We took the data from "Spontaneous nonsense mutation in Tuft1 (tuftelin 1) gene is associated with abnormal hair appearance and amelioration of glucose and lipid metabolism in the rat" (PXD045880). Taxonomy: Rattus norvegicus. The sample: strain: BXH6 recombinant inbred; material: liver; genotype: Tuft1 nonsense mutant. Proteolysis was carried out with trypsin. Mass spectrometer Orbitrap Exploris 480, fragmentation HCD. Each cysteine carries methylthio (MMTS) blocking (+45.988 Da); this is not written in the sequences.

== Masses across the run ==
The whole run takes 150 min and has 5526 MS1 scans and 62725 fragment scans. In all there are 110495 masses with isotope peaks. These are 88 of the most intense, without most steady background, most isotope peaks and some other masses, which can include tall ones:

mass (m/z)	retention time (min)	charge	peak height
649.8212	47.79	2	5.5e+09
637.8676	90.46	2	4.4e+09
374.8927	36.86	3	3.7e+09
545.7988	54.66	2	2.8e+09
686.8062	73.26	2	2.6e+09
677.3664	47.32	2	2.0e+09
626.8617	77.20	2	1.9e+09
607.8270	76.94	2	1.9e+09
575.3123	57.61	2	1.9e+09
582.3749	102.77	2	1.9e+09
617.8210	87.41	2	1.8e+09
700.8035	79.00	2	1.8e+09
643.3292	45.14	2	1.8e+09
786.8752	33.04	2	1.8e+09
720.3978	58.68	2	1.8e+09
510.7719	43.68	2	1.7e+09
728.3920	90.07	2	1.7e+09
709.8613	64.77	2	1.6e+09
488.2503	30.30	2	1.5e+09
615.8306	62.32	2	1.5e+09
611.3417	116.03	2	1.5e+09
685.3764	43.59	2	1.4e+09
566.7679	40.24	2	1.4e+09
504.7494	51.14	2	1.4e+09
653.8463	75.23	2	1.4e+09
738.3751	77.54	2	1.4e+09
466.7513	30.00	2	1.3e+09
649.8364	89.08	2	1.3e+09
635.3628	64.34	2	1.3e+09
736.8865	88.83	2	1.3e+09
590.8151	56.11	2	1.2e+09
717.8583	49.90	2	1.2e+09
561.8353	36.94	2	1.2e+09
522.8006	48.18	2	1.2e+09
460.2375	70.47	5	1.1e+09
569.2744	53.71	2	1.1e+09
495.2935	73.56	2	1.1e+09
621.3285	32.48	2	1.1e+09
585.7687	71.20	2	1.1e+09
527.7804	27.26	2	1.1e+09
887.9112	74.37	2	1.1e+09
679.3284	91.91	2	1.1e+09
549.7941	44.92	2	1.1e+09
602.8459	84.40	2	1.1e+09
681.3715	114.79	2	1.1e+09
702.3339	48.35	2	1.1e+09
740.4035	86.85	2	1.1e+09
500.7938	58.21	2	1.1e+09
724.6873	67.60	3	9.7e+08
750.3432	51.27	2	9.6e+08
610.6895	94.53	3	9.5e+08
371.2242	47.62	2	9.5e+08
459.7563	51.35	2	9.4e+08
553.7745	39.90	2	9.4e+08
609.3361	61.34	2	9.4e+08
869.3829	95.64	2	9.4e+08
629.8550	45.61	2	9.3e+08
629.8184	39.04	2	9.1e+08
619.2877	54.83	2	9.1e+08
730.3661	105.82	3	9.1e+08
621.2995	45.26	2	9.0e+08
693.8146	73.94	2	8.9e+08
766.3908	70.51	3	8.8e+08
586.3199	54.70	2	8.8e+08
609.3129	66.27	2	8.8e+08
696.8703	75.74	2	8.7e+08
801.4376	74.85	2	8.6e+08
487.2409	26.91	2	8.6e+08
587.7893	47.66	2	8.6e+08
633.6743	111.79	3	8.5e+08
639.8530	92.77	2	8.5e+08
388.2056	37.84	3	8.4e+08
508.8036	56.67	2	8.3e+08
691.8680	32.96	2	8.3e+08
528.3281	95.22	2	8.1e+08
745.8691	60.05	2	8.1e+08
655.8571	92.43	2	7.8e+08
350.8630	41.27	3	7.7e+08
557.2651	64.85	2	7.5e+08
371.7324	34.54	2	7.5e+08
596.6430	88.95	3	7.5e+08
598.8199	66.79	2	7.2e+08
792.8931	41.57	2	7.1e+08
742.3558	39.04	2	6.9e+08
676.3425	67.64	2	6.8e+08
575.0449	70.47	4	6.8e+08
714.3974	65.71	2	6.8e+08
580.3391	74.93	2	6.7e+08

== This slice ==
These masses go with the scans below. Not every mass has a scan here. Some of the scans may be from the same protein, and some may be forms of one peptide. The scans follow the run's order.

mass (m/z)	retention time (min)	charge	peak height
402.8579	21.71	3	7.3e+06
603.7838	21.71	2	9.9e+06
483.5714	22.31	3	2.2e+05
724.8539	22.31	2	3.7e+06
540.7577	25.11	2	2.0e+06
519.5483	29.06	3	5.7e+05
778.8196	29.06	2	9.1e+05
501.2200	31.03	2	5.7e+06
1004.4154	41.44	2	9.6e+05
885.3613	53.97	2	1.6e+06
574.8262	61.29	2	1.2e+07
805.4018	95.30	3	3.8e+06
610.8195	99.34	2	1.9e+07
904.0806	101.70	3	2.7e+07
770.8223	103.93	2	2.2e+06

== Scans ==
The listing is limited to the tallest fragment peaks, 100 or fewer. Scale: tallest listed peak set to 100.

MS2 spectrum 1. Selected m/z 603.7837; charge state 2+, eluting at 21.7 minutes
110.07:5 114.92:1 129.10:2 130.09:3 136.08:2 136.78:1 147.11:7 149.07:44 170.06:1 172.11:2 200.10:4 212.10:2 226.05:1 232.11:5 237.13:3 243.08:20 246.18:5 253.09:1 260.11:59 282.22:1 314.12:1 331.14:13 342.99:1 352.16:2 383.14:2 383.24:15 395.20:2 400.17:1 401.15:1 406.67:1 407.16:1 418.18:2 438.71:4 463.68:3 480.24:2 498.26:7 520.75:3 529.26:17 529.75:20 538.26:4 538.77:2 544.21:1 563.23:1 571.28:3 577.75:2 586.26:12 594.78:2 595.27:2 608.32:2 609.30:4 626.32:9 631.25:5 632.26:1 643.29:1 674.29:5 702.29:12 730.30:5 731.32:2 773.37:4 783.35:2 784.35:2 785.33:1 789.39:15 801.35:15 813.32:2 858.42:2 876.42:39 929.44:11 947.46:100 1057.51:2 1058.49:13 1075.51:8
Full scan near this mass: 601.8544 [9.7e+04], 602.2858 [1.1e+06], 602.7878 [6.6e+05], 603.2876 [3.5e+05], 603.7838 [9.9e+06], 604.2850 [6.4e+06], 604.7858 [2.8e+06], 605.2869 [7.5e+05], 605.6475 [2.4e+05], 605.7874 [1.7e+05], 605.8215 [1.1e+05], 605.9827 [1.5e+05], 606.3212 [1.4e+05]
Ions assigned:
147.11,y1
246.18,y2
383.24,y3
498.26,y4
626.32,y5
789.39,y6
395.20,y6++
876.42,y7
438.71,y7++
947.46,y8
1075.51,y9
538.26,y9++
260.11,b2
331.14,b3
418.18,b4
129.10,y1-H2O
130.09,y1-NH3
608.32,y5-H2O
609.30,y5-NH3
858.42,y7-H2O
929.44,y8-H2O
1057.51,y9-H2O
1058.49,y9-NH3
529.26,y9-H2O++
529.75,y9-NH3++
243.08,b2-NH3
314.12,b3-NH3
400.17,b4-H2O
401.15,b4-NH3
563.23,b5-H2O
232.11,a2
594.78,p-H2O++
595.27,p-NH3++
172.11,int QA-CO
200.10,int QA
237.13,int HV
253.09,int DH
352.16,int DHV
544.21,int YQDH
110.07,immonium H
136.08,immonium Y
Assignment: MQASYQDHVK (99%)

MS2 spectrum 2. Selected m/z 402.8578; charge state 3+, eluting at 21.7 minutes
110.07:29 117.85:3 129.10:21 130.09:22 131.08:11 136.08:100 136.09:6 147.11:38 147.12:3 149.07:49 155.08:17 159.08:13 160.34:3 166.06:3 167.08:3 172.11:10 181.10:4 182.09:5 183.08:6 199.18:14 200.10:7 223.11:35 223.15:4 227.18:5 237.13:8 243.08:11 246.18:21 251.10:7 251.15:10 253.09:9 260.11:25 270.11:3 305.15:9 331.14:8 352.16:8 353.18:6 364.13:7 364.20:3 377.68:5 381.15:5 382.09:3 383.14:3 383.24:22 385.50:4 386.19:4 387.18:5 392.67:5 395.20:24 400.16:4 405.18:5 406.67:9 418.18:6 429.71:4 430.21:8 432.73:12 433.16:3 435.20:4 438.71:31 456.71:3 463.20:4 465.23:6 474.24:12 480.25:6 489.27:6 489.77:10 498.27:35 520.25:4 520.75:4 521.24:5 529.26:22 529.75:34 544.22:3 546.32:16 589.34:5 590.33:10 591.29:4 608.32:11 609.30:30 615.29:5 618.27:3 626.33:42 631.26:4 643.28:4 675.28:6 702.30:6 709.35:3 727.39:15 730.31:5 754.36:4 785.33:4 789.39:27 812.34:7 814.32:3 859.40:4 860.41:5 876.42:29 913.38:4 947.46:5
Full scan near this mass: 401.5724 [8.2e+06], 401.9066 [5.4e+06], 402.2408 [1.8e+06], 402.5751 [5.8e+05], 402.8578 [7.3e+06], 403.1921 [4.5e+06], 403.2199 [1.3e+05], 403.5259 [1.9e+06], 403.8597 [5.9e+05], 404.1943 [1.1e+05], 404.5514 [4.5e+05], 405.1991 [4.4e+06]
The same neutral mass as scan 1, at another charge and at about the same time. Recurring here: that scan's y3, y4, y5, y6, y6++, y7, y7++ and y8.
Ions assigned:
147.11,y1
246.18,y2
383.24,y3
498.27,y4
626.33,y5
789.39,y6
395.20,y6++
876.42,y7
438.71,y7++
947.46,y8
474.24,y8++
260.11,b2
331.14,b3
418.18,b4
129.10,y1-H2O
130.09,y1-NH3
608.32,y5-H2O
609.30,y5-NH3
305.15,y5-NH3++
386.19,y6-H2O++
429.71,y7-H2O++
430.21,y7-NH3++
465.23,y8-H2O++
529.26,y9-H2O++
529.75,y9-NH3++
243.08,b2-NH3
400.16,b4-H2O
131.08,int AS-CO
159.08,int AS
172.11,int QA-CO
200.10,int QA
223.11,int SY-CO
237.13,int HV
251.10,int SY
253.09,int DH
352.16,int DHV
381.15,int QDH
544.22,int YQDH
110.07,immonium H
136.08,immonium Y
Assignment: MQASYQDHVK (99%)

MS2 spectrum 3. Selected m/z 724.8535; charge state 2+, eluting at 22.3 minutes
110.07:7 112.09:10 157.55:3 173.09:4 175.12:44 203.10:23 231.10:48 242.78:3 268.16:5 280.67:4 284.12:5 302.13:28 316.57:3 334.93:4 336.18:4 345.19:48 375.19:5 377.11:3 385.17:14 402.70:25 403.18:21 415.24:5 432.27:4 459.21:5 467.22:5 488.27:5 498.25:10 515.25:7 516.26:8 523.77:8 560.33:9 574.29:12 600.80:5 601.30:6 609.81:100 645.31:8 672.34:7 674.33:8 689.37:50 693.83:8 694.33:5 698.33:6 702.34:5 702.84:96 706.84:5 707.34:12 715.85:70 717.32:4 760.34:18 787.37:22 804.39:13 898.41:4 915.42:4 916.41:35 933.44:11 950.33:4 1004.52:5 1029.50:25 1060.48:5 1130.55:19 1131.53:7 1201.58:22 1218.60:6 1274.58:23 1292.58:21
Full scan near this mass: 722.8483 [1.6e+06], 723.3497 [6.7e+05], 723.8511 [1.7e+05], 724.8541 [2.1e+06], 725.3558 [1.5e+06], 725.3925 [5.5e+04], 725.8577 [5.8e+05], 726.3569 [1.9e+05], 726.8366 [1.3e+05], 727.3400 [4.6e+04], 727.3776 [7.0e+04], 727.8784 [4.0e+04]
Ions assigned:
175.12,y1
432.27,y3
560.33,y4
689.37,y5
804.39,y6
402.70,y6++
933.44,y7
467.22,y7++
523.77,y8++
574.29,y9++
1218.60,y10
609.81,y10++
674.33,y11++
231.10,b2
302.13,b3
403.18,b4
516.26,b5
645.31,b6
760.34,b7
1274.58,b11
415.24,y3-NH3
672.34,y5-NH3
787.37,y6-NH3
915.42,y7-H2O
916.41,y7-NH3
1029.50,y8-NH3
515.25,y8-NH3++
1130.55,y9-NH3
1201.58,y10-NH3
600.80,y10-H2O++
601.30,y10-NH3++
284.12,b3-H2O
385.17,b4-H2O
498.25,b5-H2O
203.10,a2
375.19,a4
488.27,a5
715.85,p-H2O++
173.09,int AT
459.21,int TLED
112.09,immonium R-NH3
Assignment: TEATLEDEQTRR (99%)

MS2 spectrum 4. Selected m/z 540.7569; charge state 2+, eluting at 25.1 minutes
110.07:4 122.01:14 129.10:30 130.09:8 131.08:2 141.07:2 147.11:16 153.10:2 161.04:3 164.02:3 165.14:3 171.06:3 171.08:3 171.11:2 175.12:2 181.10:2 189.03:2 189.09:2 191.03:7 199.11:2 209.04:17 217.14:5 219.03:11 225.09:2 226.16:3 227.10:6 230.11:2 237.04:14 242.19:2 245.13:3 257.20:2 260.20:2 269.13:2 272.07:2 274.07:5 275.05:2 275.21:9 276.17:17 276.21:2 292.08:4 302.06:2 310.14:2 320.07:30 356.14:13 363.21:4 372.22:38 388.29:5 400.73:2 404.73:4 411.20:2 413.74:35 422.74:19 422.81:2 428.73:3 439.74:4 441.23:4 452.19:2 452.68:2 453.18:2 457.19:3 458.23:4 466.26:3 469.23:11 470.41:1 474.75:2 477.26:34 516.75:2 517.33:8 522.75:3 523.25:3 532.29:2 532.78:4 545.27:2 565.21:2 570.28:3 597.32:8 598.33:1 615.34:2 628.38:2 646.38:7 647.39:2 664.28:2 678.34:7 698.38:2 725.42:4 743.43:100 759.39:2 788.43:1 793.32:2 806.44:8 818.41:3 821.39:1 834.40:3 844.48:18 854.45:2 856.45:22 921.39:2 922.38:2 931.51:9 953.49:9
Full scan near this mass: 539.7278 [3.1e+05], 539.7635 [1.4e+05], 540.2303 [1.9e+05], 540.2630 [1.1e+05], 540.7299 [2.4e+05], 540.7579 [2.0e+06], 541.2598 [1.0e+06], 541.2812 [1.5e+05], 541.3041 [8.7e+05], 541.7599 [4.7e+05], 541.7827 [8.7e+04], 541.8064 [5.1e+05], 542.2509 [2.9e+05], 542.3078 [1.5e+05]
Ions assigned:
147.11,y1
275.21,y2
388.29,y3
517.33,y4
646.38,y5
743.43,y6
372.22,y6++
844.48,y7
422.74,y7++
931.51,y8
466.26,y8++
237.04,b2
129.10,y1-H2O
130.09,y1-NH3
257.20,y2-H2O
725.42,y6-H2O
363.21,y6-H2O++
413.74,y7-H2O++
219.03,b2-H2O
320.07,b3-H2O
122.01,a1
209.04,a2
171.08,int ST-H2O
171.11,int TP-CO
181.10,int TP-H2O
189.09,int ST
199.11,int TP
227.10,int PE
242.19,int IK
356.14,int PEE
457.19,int TPEE
469.23,int PEEI
597.32,int PEEIK
Assignment: CSTPEEIKK (99%)

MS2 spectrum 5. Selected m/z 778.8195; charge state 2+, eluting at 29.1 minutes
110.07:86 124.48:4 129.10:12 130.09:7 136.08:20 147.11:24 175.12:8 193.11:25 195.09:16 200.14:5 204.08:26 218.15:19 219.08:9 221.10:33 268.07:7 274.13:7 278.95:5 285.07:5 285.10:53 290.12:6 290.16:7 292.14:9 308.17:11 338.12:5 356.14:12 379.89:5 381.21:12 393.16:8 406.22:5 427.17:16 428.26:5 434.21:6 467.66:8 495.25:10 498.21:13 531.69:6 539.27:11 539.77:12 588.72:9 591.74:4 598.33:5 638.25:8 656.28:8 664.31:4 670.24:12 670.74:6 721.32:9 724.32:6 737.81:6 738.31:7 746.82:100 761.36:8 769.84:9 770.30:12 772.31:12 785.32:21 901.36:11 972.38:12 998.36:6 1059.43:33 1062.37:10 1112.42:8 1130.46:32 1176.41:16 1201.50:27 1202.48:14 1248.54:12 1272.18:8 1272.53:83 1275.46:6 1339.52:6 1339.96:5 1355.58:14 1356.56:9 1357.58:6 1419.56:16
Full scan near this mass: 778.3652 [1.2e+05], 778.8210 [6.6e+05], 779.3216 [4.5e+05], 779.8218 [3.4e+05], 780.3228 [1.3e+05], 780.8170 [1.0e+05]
Ions assigned:
147.11,y1
218.15,y2
381.21,y3
495.25,y4
772.31,y6
901.36,y7
972.38,y8
1059.43,y9
1130.46,y10
1201.50,y11
1272.53,y12
1419.56,y13
285.10,b2
356.14,b3
427.17,b4
498.21,b5
656.28,b7
785.32,b8
393.16,b8++
467.66,b9++
1062.37,b10
531.69,b10++
1176.41,b11
588.72,b11++
670.24,b12++
129.10,y1-H2O
130.09,y1-NH3
221.10,b2-CH4SO
292.14,b3-CH4SO
338.12,b3-H2O
434.21,b5-CH4SO
721.32,b8-CH4SO
1112.42,b11-CH4SO
746.82,p-CH4SO++
770.30,p-NH3++
219.08,int M(ox)A
290.12,int M(ox)AA
110.07,immonium H
136.08,immonium Y
Assignment: HM(ox)AAASAECQNYAK (99%)

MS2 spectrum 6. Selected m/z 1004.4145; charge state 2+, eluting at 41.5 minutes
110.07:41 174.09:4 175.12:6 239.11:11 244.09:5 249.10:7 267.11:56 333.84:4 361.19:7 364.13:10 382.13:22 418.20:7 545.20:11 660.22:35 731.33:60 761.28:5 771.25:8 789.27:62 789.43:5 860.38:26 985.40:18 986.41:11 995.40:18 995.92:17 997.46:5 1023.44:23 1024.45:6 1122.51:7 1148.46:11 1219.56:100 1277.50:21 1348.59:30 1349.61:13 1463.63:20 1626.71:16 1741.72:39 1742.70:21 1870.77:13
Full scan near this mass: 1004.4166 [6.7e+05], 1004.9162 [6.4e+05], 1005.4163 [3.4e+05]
Ions assigned:
175.12,y1
418.20,y3
731.33,y6
860.38,y7
1023.44,y8
1122.51,y9
1219.56,y10
1348.59,y11
1463.63,y12
1626.71,y13
1741.72,y14
1870.77,y15
267.11,b2
382.13,b3
545.20,b4
660.22,b5
789.27,b6
985.40,b8
1148.46,b9
1277.50,b10
249.10,b2-H2O
364.13,b3-H2O
771.25,b6-H2O
239.11,a2
761.28,a6
995.40,p-H2O++
244.09,int EN
110.07,immonium H
Assignment: HEDYDEPVYEPSENER (99%)

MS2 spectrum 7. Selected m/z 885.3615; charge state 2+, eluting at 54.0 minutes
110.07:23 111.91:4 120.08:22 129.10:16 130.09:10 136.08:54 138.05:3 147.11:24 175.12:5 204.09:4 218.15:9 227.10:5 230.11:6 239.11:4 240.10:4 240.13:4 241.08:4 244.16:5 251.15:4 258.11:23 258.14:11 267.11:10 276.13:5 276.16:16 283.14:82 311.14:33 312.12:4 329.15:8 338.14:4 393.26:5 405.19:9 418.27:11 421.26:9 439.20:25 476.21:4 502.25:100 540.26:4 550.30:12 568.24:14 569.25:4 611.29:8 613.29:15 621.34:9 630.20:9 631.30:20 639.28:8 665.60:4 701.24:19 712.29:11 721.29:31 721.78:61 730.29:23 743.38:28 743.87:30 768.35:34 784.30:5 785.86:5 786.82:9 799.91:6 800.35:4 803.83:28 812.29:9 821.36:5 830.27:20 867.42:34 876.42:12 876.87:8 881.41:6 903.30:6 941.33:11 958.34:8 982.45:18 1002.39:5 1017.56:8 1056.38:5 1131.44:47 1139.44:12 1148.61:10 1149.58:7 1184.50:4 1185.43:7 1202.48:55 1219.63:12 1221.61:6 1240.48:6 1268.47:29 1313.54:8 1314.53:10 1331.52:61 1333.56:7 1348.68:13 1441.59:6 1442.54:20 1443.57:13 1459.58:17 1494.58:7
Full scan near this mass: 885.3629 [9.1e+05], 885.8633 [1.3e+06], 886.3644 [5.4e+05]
Ions assigned:
147.11,y1
276.16,y2
502.25,y4
631.30,y5
768.35,y6
867.42,y7
982.45,y8
1131.44,y9
1202.48,y10
1331.52,y11
1459.58,y12
730.29,y12++
803.83,y13++
311.14,b2
439.20,b3
568.24,b4
639.28,b5
903.30,b7
1268.47,b10
1494.58,b12
129.10,y1-H2O
130.09,y1-NH3
258.14,y2-H2O
613.29,y5-H2O
1442.54,y12-NH3
721.29,y12-H2O++
721.78,y12-NH3++
283.14,a2
1240.48,a10
227.10,int EP
230.11,int QE-CO
258.11,int QE
267.11,int HE
329.15,int QEA
476.21,int FQEA
110.07,immonium H
120.08,immonium F
136.08,immonium Y
Assignment: YFQEACDVHEPEEK (99%)

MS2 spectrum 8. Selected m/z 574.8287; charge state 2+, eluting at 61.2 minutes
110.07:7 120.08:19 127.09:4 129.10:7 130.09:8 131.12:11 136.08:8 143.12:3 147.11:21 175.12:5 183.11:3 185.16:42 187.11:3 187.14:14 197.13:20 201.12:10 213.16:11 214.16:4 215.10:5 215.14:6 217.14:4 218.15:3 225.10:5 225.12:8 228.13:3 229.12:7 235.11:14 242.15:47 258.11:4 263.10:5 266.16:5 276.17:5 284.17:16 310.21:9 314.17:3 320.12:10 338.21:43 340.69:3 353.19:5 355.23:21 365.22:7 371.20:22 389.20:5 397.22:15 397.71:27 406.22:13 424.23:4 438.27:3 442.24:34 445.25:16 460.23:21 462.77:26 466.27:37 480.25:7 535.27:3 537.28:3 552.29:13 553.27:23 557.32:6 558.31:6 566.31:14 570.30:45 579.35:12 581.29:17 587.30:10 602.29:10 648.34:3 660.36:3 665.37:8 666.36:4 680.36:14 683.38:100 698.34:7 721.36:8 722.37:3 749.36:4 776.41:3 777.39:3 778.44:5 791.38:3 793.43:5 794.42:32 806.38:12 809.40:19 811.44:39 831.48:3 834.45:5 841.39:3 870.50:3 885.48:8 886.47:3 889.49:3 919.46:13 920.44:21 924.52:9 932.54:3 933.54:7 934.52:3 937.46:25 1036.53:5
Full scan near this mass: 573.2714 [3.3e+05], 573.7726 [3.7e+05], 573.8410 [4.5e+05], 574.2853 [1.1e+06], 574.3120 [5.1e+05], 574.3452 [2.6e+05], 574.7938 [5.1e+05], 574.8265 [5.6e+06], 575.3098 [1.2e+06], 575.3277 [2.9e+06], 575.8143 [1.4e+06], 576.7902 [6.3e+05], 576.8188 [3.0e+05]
Ions assigned:
147.11,y1
284.17,y2
371.20,y3
442.24,y4
570.30,y5
683.38,y6
811.44,y7
406.22,y7++
924.52,y8
462.77,y8++
225.12,b2
338.21,b3
466.27,b4
579.35,b5
778.44,b7
129.10,y1-H2O
130.09,y1-NH3
266.16,y2-H2O
424.23,y4-H2O
552.29,y5-H2O
553.27,y5-NH3
665.37,y6-H2O
666.36,y6-NH3
793.43,y7-H2O
794.42,y7-NH3
397.22,y7-H2O++
397.71,y7-NH3++
197.13,a2
310.21,a3
438.27,a4
566.31,p-NH3++
214.16,int LQ-CO
225.10,int SH
242.15,int LQ
355.23,int ILQ
110.07,immonium H
Assignment: (pyro)-QILQLQASHK (99%)

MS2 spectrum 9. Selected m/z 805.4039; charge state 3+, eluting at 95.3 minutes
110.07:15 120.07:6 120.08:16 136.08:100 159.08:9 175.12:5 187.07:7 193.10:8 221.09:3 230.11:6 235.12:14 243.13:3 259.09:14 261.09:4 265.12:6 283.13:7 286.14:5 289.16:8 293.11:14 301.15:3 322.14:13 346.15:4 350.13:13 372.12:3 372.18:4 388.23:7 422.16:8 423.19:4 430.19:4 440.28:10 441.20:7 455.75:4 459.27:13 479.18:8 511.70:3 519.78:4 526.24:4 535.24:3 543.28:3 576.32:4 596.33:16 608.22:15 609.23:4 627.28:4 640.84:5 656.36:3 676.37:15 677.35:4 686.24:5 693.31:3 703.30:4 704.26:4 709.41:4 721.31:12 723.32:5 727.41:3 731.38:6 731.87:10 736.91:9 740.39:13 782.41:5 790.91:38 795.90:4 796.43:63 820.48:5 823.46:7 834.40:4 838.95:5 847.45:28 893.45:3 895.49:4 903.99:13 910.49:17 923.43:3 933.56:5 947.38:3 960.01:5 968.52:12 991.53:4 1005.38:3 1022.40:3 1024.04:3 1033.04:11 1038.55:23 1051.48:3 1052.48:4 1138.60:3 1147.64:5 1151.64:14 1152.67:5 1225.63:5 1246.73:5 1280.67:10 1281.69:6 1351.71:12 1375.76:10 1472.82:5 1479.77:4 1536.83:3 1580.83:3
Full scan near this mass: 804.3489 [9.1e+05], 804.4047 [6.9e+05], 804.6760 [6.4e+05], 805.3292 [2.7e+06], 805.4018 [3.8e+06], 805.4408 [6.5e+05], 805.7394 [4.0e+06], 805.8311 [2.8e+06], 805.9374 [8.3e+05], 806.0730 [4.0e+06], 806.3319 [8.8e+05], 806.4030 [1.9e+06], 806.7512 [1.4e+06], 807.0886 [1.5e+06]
Ions assigned:
175.12,y1
289.16,y2
388.23,y3
459.27,y4
596.33,y5
709.41,y6
823.46,y7
910.49,y8
455.75,y8++
1038.55,y9
519.78,y9++
1151.64,y10
576.32,y10++
1280.67,y11
640.84,y11++
1351.71,y12
676.37,y12++
1479.77,y13
740.39,y13++
1580.83,y14
790.91,y14++
847.45,y15++
903.99,y16++
968.52,y17++
1033.04,y18++
187.07,b2
350.13,b3
479.18,b4
608.22,b5
721.31,b6
834.40,b7
893.45,y8-NH3
731.38,y13-H2O++
731.87,y13-NH3++
782.41,y14-NH3++
838.95,y15-NH3++
895.49,y16-NH3++
960.01,y17-NH3++
1024.04,y18-H2O++
703.30,b6-H2O
159.08,a2
322.14,a3
693.31,a6
230.11,int TQ
243.13,int EL
259.09,int EE
265.12,int YE-CO
293.11,int YE
301.15,int TQA
372.18,int EEL
422.16,int YEE
430.19,int TQAE
535.24,int YEEL
110.07,immonium H
136.08,immonium Y
Assignment: DAYEELLTQAEIQSNIHAVNR (99%)

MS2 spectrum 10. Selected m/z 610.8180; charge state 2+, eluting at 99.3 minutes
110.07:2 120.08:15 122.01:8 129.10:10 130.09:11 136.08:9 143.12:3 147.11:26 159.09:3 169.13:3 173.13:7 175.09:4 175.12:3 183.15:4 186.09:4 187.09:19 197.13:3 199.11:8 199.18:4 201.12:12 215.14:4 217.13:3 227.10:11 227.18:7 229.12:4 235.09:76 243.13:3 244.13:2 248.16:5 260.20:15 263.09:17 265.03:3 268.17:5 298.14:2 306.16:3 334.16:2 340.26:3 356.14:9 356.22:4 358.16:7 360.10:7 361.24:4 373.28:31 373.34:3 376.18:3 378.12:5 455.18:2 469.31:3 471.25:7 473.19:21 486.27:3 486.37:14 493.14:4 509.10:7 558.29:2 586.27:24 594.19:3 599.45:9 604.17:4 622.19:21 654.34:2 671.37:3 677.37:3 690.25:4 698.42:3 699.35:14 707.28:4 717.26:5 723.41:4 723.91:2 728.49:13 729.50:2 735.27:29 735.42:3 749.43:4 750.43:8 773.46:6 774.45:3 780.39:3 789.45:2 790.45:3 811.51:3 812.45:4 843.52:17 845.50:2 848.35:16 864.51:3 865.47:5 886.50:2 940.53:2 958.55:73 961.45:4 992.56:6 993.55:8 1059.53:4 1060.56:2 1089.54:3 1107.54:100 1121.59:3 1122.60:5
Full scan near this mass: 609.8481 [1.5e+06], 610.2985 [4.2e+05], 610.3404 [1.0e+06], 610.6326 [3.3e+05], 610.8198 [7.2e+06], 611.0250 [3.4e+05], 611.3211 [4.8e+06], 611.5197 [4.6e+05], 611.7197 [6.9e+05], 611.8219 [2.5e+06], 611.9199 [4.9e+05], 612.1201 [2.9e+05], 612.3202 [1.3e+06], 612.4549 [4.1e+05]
Ions assigned:
147.11,y1
260.20,y2
373.28,y3
486.37,y4
599.45,y5
728.49,y6
843.52,y7
958.55,y8
1107.54,y9
263.09,b2
378.12,b3
493.14,b4
622.19,b5
735.27,b6
848.35,b7
961.45,b8
129.10,y1-H2O
130.09,y1-NH3
940.53,y8-H2O
1089.54,y9-H2O
360.10,b3-H2O
604.17,b5-H2O
717.26,b6-H2O
235.09,a2
594.19,a5
707.28,a6
199.18,int LI-CO
215.14,int EL-CO
227.18,int LI
243.13,int EL
265.03,int CD
340.26,int LIL
356.22,int ELI
358.16,int DEL
469.31,int ELIL
471.25,int DELI
473.19,int DDEL
509.10,int CDDE
Assignment: ICDDELILIK (99%)

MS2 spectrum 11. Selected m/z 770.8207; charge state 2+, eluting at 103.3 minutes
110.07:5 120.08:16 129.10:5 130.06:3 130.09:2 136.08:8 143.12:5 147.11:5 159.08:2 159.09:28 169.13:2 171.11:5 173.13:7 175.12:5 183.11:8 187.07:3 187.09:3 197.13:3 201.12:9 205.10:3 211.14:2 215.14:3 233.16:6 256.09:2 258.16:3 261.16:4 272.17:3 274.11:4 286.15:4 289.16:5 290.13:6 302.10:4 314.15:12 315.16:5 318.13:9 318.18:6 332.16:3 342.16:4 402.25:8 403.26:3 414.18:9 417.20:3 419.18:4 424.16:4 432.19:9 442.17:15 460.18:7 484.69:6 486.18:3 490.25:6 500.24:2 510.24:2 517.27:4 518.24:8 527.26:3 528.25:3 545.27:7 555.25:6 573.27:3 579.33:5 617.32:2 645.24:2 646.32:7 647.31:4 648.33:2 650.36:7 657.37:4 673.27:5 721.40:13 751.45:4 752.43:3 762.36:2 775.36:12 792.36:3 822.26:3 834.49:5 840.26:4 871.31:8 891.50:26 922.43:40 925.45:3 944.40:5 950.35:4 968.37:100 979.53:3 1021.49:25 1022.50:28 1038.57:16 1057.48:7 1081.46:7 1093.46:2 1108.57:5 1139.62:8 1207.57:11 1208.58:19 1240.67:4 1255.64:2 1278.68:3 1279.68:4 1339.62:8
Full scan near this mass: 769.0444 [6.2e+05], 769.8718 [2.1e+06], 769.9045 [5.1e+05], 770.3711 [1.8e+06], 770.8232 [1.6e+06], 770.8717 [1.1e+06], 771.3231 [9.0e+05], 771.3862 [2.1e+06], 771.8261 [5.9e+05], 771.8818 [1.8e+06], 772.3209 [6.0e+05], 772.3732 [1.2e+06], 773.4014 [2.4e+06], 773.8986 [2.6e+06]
Ions assigned:
147.11,y1
871.31,y7
968.37,y8
484.69,y8++
1081.46,y9
187.07,b2
460.18,b4
573.27,b5
129.10,y1-H2O
130.09,y1-NH3
950.35,y8-H2O
256.09,b3-H2O
442.17,b4-H2O
555.25,b5-H2O
159.08,a2
432.19,a4
545.27,a5
673.27,int PPESCL
159.09,immonium W
Assignment: EGSWIPPESCLCK (99%)
Likely co-fragmented peptide: VTMWVFEEDIGGR, charge 2, m/z 769.86; its peaks: y1 175.12, b2 201.12, y3 289.16, b3 332.16, y4 402.25, y5 517.27, b4 518.24, b5 617.32, y7 775.36, y8 922.43, y9 1021.49, y10 1207.57

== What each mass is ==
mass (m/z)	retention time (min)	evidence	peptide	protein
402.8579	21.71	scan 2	MQASYQDHVK	Rrbp1
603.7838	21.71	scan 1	MQASYQDHVK	Rrbp1
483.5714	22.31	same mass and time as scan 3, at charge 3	TEATLEDEQTRR	Rrbp1
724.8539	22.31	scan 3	TEATLEDEQTRR	Rrbp1
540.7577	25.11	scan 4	CSTPEEIKK	Dstn
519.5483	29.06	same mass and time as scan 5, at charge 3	HM(ox)AAASAECQNYAK	Rrbp1
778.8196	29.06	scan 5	HM(ox)AAASAECQNYAK	Rrbp1
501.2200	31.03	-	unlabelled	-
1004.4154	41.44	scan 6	HEDYDEPVYEPSENER	Asph
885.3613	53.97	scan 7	YFQEACDVHEPEEK	Iqgap2
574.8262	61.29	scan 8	(pyro)-QILQLQASHK	Rrbp1
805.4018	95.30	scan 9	DAYEELLTQAEIQSNIHAVNR	Iqgap2
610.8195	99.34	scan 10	ICDDELILIK	Tcp1
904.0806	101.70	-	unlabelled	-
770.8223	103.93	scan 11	EGSWIPPESCLCK	Iqgap2

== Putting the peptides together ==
- Scans 1, 2, 3, 5 and 8: 4 peptides of Ribosome-binding protein 1 (Rrbp1, F1M853). These scans cover residues 812-821, 915-924, 1255-1268 and 1340-1351 of its 1453 residues.
- Scans 7, 9 and 11: 3 peptides of IQ motif containing GTPase activating protein 2 (Iqgap2, A0A8I6AM38). These scans cover residues 283-303, 619-631 and 1178-1191 of its 1575 residues.